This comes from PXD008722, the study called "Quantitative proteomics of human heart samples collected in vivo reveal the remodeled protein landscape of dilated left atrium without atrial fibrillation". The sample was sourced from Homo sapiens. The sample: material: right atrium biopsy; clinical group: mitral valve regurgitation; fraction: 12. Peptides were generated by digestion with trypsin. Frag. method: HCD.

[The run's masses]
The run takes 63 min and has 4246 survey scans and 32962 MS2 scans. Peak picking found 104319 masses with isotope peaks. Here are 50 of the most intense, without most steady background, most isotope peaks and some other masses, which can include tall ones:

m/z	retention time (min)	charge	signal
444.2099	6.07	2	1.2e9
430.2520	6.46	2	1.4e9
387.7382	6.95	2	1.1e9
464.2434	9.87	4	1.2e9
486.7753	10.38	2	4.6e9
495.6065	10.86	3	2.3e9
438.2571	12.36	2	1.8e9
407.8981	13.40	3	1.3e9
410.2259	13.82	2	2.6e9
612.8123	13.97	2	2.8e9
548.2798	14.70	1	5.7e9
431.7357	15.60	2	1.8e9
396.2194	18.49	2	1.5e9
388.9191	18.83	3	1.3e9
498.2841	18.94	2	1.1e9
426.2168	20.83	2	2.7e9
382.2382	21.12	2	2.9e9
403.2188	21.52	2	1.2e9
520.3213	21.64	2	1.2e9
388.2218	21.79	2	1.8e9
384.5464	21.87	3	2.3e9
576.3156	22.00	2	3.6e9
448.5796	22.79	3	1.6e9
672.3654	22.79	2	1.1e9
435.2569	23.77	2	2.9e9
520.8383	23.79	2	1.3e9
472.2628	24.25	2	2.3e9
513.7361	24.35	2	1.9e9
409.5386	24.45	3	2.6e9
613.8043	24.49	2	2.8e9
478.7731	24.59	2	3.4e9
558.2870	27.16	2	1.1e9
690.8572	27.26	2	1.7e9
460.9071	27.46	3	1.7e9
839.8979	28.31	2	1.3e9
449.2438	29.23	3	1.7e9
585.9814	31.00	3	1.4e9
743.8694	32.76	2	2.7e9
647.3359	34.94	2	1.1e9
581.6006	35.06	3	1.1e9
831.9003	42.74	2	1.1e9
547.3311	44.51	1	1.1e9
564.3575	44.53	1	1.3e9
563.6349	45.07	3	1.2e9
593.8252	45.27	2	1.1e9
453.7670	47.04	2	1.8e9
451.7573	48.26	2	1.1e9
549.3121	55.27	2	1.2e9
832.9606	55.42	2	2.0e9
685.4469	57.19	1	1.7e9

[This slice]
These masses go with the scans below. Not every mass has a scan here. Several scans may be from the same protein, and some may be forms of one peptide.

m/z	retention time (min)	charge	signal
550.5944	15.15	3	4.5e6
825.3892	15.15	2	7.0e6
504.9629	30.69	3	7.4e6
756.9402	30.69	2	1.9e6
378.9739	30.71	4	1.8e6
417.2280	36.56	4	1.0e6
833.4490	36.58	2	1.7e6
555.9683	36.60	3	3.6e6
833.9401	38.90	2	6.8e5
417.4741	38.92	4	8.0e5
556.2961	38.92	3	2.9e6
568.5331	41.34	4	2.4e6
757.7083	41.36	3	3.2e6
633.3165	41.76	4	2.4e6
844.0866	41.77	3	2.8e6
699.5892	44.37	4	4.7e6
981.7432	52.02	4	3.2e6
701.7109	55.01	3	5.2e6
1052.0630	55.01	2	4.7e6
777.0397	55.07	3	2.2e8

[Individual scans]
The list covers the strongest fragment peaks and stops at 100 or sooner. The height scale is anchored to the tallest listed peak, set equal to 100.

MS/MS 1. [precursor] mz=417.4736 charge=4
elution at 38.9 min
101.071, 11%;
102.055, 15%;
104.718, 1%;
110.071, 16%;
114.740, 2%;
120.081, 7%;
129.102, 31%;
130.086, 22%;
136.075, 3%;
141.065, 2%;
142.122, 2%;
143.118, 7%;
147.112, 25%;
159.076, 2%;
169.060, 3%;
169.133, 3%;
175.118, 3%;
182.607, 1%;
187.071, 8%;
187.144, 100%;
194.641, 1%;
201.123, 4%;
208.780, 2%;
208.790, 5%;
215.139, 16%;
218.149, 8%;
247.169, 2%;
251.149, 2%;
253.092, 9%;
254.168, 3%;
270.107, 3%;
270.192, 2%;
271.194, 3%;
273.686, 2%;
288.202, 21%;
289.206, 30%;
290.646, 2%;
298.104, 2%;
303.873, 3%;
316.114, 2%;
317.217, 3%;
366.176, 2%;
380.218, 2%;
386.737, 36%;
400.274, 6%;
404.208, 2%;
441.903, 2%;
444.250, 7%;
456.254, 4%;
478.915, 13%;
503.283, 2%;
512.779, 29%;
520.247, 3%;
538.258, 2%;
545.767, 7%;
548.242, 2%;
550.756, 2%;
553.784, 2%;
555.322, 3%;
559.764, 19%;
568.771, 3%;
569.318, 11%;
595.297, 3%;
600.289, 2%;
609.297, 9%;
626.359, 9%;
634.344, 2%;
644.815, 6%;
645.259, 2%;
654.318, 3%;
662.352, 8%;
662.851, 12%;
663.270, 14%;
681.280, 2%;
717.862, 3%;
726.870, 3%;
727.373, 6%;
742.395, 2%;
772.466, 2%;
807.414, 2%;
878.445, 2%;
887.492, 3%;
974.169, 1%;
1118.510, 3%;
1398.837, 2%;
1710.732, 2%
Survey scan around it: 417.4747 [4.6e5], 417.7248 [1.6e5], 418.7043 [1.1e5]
Peak identities: y1 +K (147.112), y2 +A (218.149), y3 +V (317.217), y5 +GQ(deam) (503.283), y7 +LR (772.466), y7++ (386.737), y8 +D (887.492), y8++ (444.250), y9++ +H (512.779), y10++ +L (569.318), y12++ +GE (662.352), y12+++ (441.903), y13++ +E (726.870), b2 +TL (215.139), y1-H2O (129.102), y1-NH3 (130.086), y2-NH3 (201.123), y13-H2O++ (717.862), a2 (187.144), int(EG-CO) (159.076), int(EG-H2O) (169.060), int(EG) (187.071), int(LH) (251.149), int(HD) (253.092), int(LR) (270.192), int(EGE-H2O) (298.104), int(EGE) (316.114), int(LHD) (366.176), int(LRGQ(deam)) (456.254), imm(E) (102.055), imm(H) (110.071), y12++ M+1 (662.851)
Top candidate: TLEGELHDLRGQ(deam)VAK
Confidence: fairly confident

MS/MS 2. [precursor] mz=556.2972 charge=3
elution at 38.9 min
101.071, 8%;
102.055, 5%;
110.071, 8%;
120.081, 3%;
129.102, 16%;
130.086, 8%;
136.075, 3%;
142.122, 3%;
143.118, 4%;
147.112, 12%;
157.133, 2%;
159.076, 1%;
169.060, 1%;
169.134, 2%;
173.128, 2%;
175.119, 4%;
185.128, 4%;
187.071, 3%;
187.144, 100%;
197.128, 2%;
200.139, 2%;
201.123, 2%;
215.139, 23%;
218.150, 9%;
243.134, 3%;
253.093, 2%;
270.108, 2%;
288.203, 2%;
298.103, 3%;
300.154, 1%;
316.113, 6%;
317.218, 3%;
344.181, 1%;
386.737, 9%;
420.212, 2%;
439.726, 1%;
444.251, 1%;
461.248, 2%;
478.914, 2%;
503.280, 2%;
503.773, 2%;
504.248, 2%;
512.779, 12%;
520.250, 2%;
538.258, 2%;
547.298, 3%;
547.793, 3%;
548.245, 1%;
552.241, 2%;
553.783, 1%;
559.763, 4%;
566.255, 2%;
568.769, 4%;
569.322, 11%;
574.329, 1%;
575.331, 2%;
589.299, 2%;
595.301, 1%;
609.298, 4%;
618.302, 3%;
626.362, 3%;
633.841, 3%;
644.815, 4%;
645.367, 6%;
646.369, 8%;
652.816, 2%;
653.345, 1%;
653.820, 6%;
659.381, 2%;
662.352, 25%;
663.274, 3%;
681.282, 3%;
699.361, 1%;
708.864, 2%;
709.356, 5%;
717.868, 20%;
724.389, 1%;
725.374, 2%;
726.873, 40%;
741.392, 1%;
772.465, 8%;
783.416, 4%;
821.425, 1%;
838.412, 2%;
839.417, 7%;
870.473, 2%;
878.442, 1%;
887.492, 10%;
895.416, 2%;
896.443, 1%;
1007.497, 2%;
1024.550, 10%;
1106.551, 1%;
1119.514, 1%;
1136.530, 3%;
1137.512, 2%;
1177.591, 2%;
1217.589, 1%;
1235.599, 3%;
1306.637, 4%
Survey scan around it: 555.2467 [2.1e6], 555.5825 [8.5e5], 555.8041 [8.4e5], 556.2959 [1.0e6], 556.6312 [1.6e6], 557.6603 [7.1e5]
Same neutral mass as scan 1, in a different charge state and at about the same time. Shared peaks include scan 1's y7, y7++, y8, y8++, y9++, y10++, y12++ and y13++.
Peak identities: y1 +K (147.112), y2 +A (218.150), y3 +V (317.218), y5 +GQ(deam) (503.280), y6 +R (659.381), y7 +L (772.465), y7++ (386.737), y8 +D (887.492), y8++ (444.251), y9 +H (1024.550), y9++ (512.779), y10++ +L (569.322), y11++ +E (633.841), y12++ +G (662.352), y13++ +E (726.873), y14++ +L (783.416), b2 +TL (215.139), b3 +E (344.181), b8 (895.416), b13++ (725.374), y1-H2O (129.102), y1-NH3 (130.086), y2-H2O (200.139), y2-NH3 (201.123), y8-NH3 (870.473), y9-H2O++ (503.773), y12-H2O++ (653.345), y13-H2O++ (717.868), b2-H2O (197.128), a2 (187.144), int(EG-CO) (159.076), int(EG-H2O) (169.060), int(EG) (187.071), int(LE) (243.134), int(HD) (253.093), int(EGE-H2O) (298.103), int(LEG) (300.154), int(EGE) (316.113), imm(E) (102.055), imm(H) (110.071)
Top candidate: TLEGELHDLRGQ(deam)VAK
Confidence: fairly confident

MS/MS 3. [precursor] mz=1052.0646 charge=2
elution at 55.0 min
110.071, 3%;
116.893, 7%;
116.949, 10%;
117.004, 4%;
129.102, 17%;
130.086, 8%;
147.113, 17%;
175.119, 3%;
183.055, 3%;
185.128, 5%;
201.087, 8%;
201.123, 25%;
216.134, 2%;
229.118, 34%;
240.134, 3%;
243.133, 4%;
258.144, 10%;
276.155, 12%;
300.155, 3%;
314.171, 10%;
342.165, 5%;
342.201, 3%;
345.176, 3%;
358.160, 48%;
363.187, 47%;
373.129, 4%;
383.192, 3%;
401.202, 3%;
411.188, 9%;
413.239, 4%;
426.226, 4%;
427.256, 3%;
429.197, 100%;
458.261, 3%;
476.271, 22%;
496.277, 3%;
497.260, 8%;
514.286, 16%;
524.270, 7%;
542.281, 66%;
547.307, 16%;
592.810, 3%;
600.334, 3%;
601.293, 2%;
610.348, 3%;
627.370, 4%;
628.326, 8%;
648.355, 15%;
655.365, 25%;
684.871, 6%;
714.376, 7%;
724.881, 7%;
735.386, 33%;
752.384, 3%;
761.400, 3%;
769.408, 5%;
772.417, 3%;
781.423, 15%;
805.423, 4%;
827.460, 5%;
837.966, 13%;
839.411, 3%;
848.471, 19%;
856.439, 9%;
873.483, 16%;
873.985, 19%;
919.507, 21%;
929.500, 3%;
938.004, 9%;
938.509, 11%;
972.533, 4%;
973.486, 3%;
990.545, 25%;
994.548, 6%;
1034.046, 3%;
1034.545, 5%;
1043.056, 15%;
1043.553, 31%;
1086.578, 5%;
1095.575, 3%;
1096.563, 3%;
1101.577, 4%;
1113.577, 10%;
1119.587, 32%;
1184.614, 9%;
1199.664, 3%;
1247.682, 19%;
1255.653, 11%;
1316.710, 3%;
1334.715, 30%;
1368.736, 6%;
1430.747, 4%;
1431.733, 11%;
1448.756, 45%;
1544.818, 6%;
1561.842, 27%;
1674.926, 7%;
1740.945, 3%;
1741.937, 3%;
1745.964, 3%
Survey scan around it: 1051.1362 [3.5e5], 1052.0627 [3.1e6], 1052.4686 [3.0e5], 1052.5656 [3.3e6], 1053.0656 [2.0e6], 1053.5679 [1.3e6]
Peak identities: y1 +K (147.113), y2 +E (276.155), y3 +S (363.187), y4 +L (476.271), y5 +A (547.307), y6 +T (648.355), y7 +S (735.386), y8 +L (848.471), y9 +A (919.507), y10 +A (990.545), y11 +E (1119.587), y12 +K (1247.682), y13 +S (1334.715), y14 +N (1448.756), y14++ (724.881), y15 +L (1561.842), y15++ (781.423), y16 +L (1674.926), y16++ (837.966), y17 +A (1745.964), y17++ (873.483), y18++ +E (938.004), y19++ +L (994.548), b2 +DL (229.118), b3 +E (358.160), b4 +A (429.197), b5 +L (542.281), b6 +L (655.365), b7 +N (769.408), b8 +S (856.439), b10 +KE (1113.577), b11 +A (1184.614), b11++ (592.810), b12 +A (1255.653), b12++ (628.326), b13 +L (1368.736), b13++ (684.871), b17 (1740.945), y1-H2O (129.102), y1-NH3 (130.086), y2-H2O (258.144), y3-H2O (345.176), y4-H2O (458.261), y10-H2O (972.533), y11-H2O (1101.577), y13-H2O (1316.710), y14-H2O (1430.747), y14-NH3 (1431.733), y15-NH3 (1544.818), y15-H2O++ (772.417), y18-NH3++ (929.500), b4-H2O (411.188), b5-H2O (524.270), b7-NH3 (752.384), b8-NH3 (839.411), b10-H2O (1095.575), b16-H2O++ (805.423), a2 (201.123), a4 (401.202), a5 (514.286), a6 (627.370), precursor-H2O++ (1043.056), precursor-NH3++ (1043.553), int(AL) (185.128), int(EA) (201.087), int(SK) (216.134), int(LE) (243.133), int(LEA) (314.171), int(LEAL) (427.256), y17++ M+1 (873.985), y18++ M+1 (938.509), b17 M+1 (1741.937)
Top candidate: DLEALLNSKEAALSTALSEK
Confidence: confident

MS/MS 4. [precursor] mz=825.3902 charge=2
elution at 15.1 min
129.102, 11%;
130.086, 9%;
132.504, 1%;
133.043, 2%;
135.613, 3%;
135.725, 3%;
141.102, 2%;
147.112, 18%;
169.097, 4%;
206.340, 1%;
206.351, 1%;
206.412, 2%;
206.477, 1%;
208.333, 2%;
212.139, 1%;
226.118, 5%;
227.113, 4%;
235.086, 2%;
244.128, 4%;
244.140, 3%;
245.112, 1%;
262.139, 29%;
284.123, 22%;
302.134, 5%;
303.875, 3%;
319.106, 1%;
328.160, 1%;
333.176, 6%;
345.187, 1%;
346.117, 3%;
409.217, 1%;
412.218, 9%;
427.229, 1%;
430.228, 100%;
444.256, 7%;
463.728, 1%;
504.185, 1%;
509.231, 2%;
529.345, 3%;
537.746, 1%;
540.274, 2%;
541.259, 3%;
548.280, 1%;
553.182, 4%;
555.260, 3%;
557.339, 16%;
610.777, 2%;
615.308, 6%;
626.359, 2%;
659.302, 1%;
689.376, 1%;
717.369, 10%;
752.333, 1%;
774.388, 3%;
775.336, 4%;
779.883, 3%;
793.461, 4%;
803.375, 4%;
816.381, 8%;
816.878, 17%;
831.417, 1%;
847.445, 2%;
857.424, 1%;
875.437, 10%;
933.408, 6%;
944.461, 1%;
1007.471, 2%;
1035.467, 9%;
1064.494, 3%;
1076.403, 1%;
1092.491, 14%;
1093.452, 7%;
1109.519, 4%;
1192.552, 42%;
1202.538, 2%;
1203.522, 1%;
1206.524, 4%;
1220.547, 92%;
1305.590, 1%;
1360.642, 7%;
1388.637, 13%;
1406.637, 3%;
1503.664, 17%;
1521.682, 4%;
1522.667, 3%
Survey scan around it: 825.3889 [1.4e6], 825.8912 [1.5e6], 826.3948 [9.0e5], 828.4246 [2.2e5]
Peak identities: y1 +K (147.112), y2 +D (262.139), y3 +A (333.176), y4 +P (430.228), y6 +GQ (615.308), y7 +C(cam) (775.336), y9 +GT (933.408), y11 +LC(cam) (1206.524), y12 +V (1305.590), y13 +T (1406.637), b2 +SR (244.140), b3 +T (345.187), b4 +V (444.256), b5 +L (557.339), b6 +C(cam) (717.369), b7 +G (774.388), b8 +T (875.437), b9 +C(cam) (1035.467), b10 +G (1092.491), b11 +Q (1220.547), b11++ (610.777), b12++ +P (659.302), b13 +A (1388.637), b14 +D (1503.664), b14++ (752.333), y1-H2O (129.102), y1-NH3 (130.086), y2-H2O (244.128), y2-NH3 (245.112), y4-H2O (412.218), y5-H2O (540.274), y5-NH3 (541.259), y10-NH3 (1076.403), b2-NH3 (227.113), b3-NH3 (328.160), b4-NH3 (427.229), b8-H2O (857.424), b9-H2O++ (509.231), b10-H2O++ (537.746), b11-H2O (1202.538), b11-NH3 (1203.522), a5 (529.345), a6 (689.376), a8 (847.445), a9 (1007.471), a10 (1064.494), a11 (1192.552), a13 (1360.642), precursor-H2O++ (816.381), precursor-NH3++ (816.878), int(PA-CO) (141.102), int(PA) (169.097), int(QP) (226.118), int(PAD) (284.123), int(C(cam)GT) (319.106), int(C(cam)GQ) (346.117), imm(C(cam)) (133.043)
Top candidate: SRTVLC(cam)GTC(cam)GQPADK
Confidence: confident

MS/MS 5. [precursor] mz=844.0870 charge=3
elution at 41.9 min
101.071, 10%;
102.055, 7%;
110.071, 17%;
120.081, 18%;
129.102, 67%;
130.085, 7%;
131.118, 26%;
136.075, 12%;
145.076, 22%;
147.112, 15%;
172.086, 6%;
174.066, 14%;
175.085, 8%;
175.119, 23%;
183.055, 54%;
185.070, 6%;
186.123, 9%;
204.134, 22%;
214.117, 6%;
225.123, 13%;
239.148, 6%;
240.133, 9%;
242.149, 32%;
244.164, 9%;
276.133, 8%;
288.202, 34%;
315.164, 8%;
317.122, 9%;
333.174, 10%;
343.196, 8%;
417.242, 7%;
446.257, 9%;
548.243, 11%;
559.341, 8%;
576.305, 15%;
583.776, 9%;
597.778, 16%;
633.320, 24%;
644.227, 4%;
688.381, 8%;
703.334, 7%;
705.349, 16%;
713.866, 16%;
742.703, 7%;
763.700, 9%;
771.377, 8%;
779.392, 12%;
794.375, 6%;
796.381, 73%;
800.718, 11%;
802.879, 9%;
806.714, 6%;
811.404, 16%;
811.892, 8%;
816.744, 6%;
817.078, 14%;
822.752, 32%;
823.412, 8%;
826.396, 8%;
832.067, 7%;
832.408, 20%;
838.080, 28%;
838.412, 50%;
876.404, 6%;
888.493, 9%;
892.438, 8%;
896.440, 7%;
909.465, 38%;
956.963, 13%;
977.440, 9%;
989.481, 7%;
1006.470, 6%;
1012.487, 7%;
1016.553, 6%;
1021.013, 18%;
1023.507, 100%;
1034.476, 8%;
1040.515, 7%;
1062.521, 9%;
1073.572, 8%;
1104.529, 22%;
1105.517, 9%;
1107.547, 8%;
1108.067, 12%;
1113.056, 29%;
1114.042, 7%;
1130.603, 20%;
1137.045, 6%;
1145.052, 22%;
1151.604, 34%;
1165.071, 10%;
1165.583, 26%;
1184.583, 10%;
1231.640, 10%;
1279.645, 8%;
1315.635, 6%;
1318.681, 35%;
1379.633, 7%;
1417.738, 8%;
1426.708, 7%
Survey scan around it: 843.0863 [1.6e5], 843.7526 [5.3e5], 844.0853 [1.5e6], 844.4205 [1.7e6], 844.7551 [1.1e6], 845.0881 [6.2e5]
Peak identities: y1 +R (175.119), y2 +L (288.202), y3 +E (417.242), y5 +SE (633.320), y6 +Y (796.381), y7 +I (909.465), y8 +N (1023.507), y9 +K (1151.604), y9++ (576.305), y10 +Q (1279.645), y11 +F (1426.708), y11++ (713.866), y12++ +D (771.377), y14++ +EL (892.438), y15++ +E (956.963), y16++ +K (1021.013), y18++ +TM(ox) (1145.052), y18+++ (763.700), b2 +LQ (242.149), b3 +T (343.196), b7 (876.404), b8 +L (989.481), b9 +D (1104.529), b11 +FQ (1379.633), b13++ +KN (811.404), y8-NH3 (1006.470), y11-NH3++ (705.349), y16-NH3++ (1012.487), y18-CH4SO++ (1113.056), b2-NH3 (225.123), b9-CH4SO (1040.515), b13-NH3++ (802.879), precursor-CH4SO+++ (822.752), precursor-H2O+++ (838.080), precursor-NH3+++ (838.412), int(FQ) (276.133), imm(Q) (101.071), imm(E) (102.055), imm(F) (120.081), imm(Y) (136.075)
Top candidate: LQTM(ox)KEELDFQKNIYSEELR
Confidence: confident

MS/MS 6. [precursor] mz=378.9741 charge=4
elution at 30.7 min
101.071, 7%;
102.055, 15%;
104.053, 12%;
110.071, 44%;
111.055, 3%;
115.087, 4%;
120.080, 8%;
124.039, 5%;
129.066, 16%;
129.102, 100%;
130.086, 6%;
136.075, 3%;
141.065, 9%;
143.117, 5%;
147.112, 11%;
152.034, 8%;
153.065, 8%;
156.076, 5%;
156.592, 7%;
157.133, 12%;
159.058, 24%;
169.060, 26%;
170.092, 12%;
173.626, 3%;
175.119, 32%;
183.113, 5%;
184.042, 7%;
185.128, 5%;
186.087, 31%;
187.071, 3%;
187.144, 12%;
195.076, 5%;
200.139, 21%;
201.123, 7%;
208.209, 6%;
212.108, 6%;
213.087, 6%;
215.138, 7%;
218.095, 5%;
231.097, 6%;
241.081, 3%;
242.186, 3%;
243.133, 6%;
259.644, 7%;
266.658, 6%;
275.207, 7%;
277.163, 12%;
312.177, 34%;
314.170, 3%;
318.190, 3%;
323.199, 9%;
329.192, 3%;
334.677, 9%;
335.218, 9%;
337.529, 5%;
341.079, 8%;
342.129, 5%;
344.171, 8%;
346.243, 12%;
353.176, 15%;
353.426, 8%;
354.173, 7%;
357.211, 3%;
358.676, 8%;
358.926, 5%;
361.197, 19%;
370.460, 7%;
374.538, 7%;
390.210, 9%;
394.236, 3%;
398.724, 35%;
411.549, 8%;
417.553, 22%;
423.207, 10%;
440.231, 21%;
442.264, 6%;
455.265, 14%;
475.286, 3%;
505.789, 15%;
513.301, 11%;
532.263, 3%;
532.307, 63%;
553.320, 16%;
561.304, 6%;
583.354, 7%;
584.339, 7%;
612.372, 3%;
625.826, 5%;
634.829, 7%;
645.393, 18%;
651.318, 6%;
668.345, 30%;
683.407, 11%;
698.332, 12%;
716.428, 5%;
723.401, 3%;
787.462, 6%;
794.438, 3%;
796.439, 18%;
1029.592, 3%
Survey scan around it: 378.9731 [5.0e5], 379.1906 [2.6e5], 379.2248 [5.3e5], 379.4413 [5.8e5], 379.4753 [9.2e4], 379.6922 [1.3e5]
Peak identities: y1 +K (147.112), y2 +K (275.207), y3 +A (346.243), y3++ (173.626), y4 +E (475.286), y5 +G (532.307), y5++ (266.658), y6 +L (645.393), y6++ (323.199), y7 +A (716.428), y8 +A (787.462), y8++ (394.236), y10 +LE (1029.592), b2 +GQ (186.087), y1-H2O (129.102), y1-NH3 (130.086), b2-NH3 (169.060), imm(Q) (101.071), imm(E) (102.055)
Top candidate: GQVAKLEAALGEAKK
Confidence: confident

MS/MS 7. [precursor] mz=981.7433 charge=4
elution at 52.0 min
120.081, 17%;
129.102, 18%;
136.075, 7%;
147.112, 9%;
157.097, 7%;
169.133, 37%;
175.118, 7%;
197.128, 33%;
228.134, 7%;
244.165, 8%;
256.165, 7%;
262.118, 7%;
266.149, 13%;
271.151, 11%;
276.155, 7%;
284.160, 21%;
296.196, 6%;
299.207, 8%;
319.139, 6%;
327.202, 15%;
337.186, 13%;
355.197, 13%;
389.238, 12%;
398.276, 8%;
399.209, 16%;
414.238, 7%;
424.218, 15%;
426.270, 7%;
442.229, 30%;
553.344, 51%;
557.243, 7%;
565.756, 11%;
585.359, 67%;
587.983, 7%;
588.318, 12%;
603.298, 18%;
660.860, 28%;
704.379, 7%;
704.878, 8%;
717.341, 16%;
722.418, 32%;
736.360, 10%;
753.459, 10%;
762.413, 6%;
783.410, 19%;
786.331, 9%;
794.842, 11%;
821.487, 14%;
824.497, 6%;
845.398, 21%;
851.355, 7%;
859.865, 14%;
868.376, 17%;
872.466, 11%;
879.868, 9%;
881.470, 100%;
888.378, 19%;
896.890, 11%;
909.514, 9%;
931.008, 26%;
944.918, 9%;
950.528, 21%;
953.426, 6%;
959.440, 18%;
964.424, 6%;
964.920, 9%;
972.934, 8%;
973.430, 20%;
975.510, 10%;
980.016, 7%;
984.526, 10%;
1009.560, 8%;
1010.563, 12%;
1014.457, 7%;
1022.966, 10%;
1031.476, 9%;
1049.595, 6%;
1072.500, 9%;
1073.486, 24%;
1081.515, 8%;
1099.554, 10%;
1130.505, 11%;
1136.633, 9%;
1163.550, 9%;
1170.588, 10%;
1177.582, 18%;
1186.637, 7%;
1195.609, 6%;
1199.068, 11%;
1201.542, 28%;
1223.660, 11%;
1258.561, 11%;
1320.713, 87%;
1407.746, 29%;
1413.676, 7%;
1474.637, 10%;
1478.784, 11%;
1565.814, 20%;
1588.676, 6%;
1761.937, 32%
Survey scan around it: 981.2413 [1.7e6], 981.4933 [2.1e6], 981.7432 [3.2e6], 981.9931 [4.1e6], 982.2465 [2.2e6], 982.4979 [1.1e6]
Peak identities: y1 +K (147.112), y2 +E (276.155), y3 +L (389.238), y5 +PV (585.359), y6 +H (722.418), y7 +V (821.487), y8 +E (950.528), y9 +V (1049.595), y10 +S (1136.633), y11 +S (1223.660), y12 +P (1320.713), y12++ (660.860), y13 +S (1407.746), y13++ (704.379), y14 +A (1478.784), y15 +S (1565.814), y15++ (783.410), y17 +PV (1761.937), y17++ (881.470), y17+++ (587.983), y18++ +V (931.008), b2 +NR (271.151), b4 +GA (399.209), b6 +GF (603.298), b7 +N (717.341), b8 +Q (845.398), b9 +N (959.440), b10 +N (1073.486), b11 +G (1130.505), b11++ (565.756), b12 +A (1201.542), b13 +G (1258.561), b15 +SE (1474.637), b16 +N (1588.676), b16++ (794.842), b17++ +F (868.376), b18++ +G (896.890), b19++ +L (953.426), b21++ +GV (1031.476), y1-H2O (129.102), y17-H2O++ (872.466), b11-NH3++ (557.243), b16-NH3++ (786.331), b17-NH3++ (859.865), b18-NH3++ (888.378), b19-NH3++ (944.918), b20-H2O++ (972.934), b20-NH3++ (973.430), b21-NH3++ (1022.966), b22-NH3++ (1072.500), int(GV) (157.097), int(VP-CO) (169.133), int(VP) (197.128), int(GLG) (228.134), int(GVV) (256.165), int(FN) (262.118), int(PVS-H2O) (266.149), int(PVS) (284.160), int(VVP) (296.196), int(GFN) (319.139), int(GLGV) (327.202), int(PVSA) (355.197), int(PVSAS) (442.229), imm(F) (120.081), y17+++ M+1 (588.318), y13++ M+1 (704.878)
Top candidate: NRGAGFNQNNGAGSENFGLGVVPVSASPSSVEVHPVLEK selected as M+2
Confidence: confident

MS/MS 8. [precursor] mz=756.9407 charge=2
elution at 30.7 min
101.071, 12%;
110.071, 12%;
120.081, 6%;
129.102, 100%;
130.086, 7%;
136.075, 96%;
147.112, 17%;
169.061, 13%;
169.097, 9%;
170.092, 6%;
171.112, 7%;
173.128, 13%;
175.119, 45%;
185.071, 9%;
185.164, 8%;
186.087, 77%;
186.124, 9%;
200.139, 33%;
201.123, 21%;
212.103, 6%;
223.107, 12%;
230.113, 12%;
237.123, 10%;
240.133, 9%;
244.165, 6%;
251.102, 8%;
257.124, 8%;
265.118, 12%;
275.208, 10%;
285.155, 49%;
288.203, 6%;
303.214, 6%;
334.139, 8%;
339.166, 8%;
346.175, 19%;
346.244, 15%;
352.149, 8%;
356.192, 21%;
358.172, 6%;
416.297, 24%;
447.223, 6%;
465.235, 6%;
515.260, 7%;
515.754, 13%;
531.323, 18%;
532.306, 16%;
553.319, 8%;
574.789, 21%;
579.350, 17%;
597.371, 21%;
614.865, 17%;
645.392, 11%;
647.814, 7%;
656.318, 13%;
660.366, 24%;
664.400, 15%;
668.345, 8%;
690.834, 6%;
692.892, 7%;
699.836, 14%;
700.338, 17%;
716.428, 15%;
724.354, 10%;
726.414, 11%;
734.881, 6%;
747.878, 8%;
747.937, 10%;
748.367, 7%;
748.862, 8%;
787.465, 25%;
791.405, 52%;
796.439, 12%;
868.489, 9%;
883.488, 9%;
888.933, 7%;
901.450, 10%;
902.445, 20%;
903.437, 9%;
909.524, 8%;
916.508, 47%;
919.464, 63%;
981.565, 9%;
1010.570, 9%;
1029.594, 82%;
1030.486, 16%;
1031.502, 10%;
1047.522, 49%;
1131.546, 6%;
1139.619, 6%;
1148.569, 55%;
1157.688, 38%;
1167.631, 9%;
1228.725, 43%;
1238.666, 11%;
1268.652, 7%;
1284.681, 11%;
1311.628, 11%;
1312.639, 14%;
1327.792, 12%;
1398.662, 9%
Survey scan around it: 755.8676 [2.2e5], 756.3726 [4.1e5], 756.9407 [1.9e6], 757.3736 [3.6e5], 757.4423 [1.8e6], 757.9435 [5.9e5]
Same neutral mass as scan 6, in a different charge state and at about the same time. Shared peaks include that scan's y1, y2, y3, y5, y6, y7, y8 and y10.
Peak identities: y1 +K (147.112), y2 +K (275.208), y3 +A (346.244), y5 +GE (532.306), y6 +L (645.392), y7 +A (716.428), y8 +A (787.465), y9 +E (916.508), y10 +L (1029.594), y11 +K (1157.688), y11++ (579.350), y12 +A (1228.725), y12++ (614.865), y13 +V (1327.792), y13++ (664.400), b2 +GQ (186.087), b3 +V (285.155), b4 +A (356.192), b6 +KL (597.371), b7 +E (726.414), b9 +AA (868.489), b10 +L (981.565), b12 +GE (1167.631), b13 +A (1238.666), y1-H2O (129.102), y1-NH3 (130.086), b2-NH3 (169.061), b4-NH3 (339.166), precursor-H2O++ (747.937), imm(Q) (101.071)
Top candidate: GQVAKLEAALGEAKK
Confidence: confident

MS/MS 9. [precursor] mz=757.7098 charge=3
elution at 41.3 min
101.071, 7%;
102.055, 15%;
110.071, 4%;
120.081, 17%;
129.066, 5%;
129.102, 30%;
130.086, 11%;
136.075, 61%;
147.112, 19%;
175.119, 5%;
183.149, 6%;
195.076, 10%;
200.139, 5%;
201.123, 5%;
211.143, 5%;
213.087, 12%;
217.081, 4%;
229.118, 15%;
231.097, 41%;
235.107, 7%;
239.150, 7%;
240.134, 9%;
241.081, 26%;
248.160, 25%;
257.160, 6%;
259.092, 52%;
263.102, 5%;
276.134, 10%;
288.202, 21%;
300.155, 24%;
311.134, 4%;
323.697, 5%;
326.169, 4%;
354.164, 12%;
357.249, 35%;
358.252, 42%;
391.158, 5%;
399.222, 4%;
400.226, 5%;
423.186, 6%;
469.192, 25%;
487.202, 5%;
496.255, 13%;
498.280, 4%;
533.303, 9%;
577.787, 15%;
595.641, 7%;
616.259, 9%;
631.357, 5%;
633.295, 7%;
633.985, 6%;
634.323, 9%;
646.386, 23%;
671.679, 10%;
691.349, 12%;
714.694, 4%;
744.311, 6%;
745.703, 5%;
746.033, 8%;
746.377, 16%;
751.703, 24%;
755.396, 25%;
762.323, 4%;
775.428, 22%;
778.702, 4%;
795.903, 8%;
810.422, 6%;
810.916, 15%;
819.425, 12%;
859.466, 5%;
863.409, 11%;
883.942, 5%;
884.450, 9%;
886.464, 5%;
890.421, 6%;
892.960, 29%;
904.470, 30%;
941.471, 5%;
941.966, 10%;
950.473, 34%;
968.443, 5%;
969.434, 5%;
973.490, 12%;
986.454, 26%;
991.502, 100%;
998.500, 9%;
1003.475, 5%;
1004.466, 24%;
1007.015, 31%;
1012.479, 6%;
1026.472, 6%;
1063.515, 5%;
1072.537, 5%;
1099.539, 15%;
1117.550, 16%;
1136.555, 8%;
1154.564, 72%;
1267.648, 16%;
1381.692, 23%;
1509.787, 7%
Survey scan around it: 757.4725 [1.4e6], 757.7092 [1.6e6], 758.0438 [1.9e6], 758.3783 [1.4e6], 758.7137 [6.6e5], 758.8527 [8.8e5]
Peak identities: y1 +K (147.112), y2 +T (248.160), y4 +RE (533.303), y5 +L (646.386), y5++ (323.697), y6 +E (775.428), y7 +E (904.470), y8 +S (991.502), y8++ (496.255), y9 +Y (1154.564), y9++ (577.787), y10 +I (1267.648), y10++ (634.323), y11 +N (1381.692), y11++ (691.349), y12 +K (1509.787), y12++ (755.396), y13++ +Q (819.425), y14++ +F (892.960), y15++ +D (950.473), y15+++ (633.985), y16++ +L (1007.015), y16+++ (671.679), y17+++ +E (714.694), b2 +EE (259.092), b4 +LD (487.202), b6 +FQ (762.323), b7 +K (890.421), b8 +N (1004.466), b9 +I (1117.550), b16++ (1012.479), y1-H2O (129.102), y1-NH3 (130.086), y7-H2O (886.464), y8-H2O (973.490), y9-H2O (1136.555), y13-H2O++ (810.422), y13-NH3++ (810.916), y14-NH3++ (884.450), y15-H2O++ (941.471), y15-NH3++ (941.966), y16-NH3++ (998.500), b2-H2O (241.081), b3-H2O (354.164), b4-H2O (469.192), b5-H2O (616.259), b6-H2O (744.311), b8-H2O (986.454), b9-H2O (1099.539), b16-H2O++ (1003.475), a1 (102.055), a2 (231.097), precursor-H2O+++ (751.703), int(LD-CO) (201.123), int(SE) (217.081), int(LD) (229.118), int(DF-CO) (235.107), int(QK) (257.160), int(DF) (263.102), int(FQ) (276.134), int(DFQ) (391.158), imm(Q) (101.071), imm(F) (120.081), imm(Y) (136.075)
Top candidate: EELDFQKNIYSEELRETK
Confidence: confident

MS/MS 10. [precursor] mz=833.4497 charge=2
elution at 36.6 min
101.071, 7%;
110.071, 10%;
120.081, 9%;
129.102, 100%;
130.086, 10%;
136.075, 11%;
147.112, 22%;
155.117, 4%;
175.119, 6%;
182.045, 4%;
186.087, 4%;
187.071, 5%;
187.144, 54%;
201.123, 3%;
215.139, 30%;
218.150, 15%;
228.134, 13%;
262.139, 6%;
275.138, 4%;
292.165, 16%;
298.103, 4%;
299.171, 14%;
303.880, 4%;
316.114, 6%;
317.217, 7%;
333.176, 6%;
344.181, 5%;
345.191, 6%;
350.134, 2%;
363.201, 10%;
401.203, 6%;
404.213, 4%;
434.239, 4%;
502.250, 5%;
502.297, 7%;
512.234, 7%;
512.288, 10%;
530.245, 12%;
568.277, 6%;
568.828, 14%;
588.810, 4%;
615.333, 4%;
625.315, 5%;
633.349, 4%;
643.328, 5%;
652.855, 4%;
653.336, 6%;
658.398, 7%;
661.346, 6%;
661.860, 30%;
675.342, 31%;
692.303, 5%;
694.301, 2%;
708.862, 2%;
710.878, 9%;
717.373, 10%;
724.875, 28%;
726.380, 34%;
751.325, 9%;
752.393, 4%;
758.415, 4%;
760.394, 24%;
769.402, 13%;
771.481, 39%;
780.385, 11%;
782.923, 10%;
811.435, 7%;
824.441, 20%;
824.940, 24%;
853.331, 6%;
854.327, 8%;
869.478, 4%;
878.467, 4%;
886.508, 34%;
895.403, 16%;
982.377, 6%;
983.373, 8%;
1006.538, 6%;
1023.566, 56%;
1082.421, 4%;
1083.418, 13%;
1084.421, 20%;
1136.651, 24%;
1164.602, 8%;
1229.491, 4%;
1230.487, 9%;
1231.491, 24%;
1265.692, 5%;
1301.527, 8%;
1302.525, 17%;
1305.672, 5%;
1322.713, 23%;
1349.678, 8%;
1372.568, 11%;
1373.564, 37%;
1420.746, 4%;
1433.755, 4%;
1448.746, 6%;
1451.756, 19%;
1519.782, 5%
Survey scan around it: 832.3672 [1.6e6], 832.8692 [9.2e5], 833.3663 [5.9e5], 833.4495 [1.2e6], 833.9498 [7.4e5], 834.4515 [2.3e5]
Compared with scan 1, this peptide measures about 0.98 Da lighter. The peaks in common include scan 1's b2, y1, y2 and y3. Shifted by that mass, divided by the ion's charge: that scan's y5 to 502.297, y7 to 771.481, y8 to 886.508, y9++ to 512.288, y10++ to 568.828.
Peak identities: y1 +K (147.112), y2 +A (218.150), y3 +V (317.217), y5 +GQ (502.297), y6 +R (658.398), y7 +L (771.481), y8 +D (886.508), y9 +H (1023.566), y9++ (512.288), y10 +L (1136.651), y10++ (568.828), y11 +E (1265.692), y11++ (633.349), y12 +G (1322.713), y12++ (661.860), y13 +E (1451.756), y13++ (726.380), y14++ +L (782.923), b2 +TL (215.139), b3 +E (344.181), b4 +G (401.203), b5 +E (530.245), b6 +L (643.328), b7 +H (780.385), b10 +DLR (1164.602), b12 +GQ (1349.678), b12++ (675.342), b13 +V (1448.746), b13++ (724.875), b14 +A (1519.782), b14++ (760.394), y1-H2O (129.102), y1-NH3 (130.086), y2-NH3 (201.123), y8-NH3 (869.478), y9-NH3 (1006.538), y12-H2O++ (652.855), y13-H2O (1433.755), y13-H2O++ (717.373), b5-H2O (512.234), b6-H2O (625.315), a2 (187.144), a5 (502.250), a6 (615.333), a7 (752.393), a13 (1420.746), precursor-H2O++ (824.441), precursor-NH3++ (824.940), int(GQ) (186.087), int(EG) (187.071), int(QV) (228.134), int(EGE-H2O) (298.103), int(QVA) (299.171), int(EGE) (316.114), imm(Q) (101.071), imm(H) (110.071)
Top candidate: TLEGELHDLRGQVAK
Confidence: confident
Apparently also in the isolation window: YKAAFTEC(cam)C(cam)QAADK [z=2] - y2 (262.139), b2 (292.165), y3 (333.176), b3 (363.201), y4 (404.213), b4 (434.239), y6 (692.303), y9 (1082.421), y10 (1229.491)

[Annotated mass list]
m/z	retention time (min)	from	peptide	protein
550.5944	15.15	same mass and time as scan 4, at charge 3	SRTVLC(cam)GTC(cam)GQPADK	LMNA
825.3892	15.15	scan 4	SRTVLC(cam)GTC(cam)GQPADK	LMNA
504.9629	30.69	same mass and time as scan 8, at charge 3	GQVAKLEAALGEAKK	LMNA
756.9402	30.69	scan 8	GQVAKLEAALGEAKK	LMNA
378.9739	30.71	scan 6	GQVAKLEAALGEAKK	LMNA
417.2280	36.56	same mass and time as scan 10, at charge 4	TLEGELHDLRGQVAK	LMNA
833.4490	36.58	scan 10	TLEGELHDLRGQVAK	LMNA
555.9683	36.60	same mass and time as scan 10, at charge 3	TLEGELHDLRGQVAK	LMNA
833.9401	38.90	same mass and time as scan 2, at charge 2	TLEGELHDLRGQ(deam)VAK	LMNA
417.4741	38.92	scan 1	TLEGELHDLRGQ(deam)VAK	LMNA
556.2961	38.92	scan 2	TLEGELHDLRGQ(deam)VAK	LMNA
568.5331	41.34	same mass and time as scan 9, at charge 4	EELDFQKNIYSEELRETK	LMNA
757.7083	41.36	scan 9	EELDFQKNIYSEELRETK	LMNA
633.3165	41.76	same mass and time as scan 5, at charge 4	LQTM(ox)KEELDFQKNIYSEELR	LMNA
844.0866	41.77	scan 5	LQTM(ox)KEELDFQKNIYSEELR	LMNA
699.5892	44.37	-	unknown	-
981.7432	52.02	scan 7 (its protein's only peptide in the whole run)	NRGAGFNQNNGAGSENFGLGVVPVSASPSSVEVHPVLEK selected as M+2	YTHDF3 (rests on one peptide)
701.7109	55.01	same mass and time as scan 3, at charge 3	DLEALLNSKEAALSTALSEK	LMNA
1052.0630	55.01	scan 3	DLEALLNSKEAALSTALSEK	LMNA
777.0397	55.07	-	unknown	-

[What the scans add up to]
- Scans 1, 2, 3, 4, 5, 6, 8, 9 and 10: 6 peptides of Prelamin-A/C (LMNA, P02545). These scans cover residues 136-155, 157-181, 197-219 and 583-597 of its 664 residues.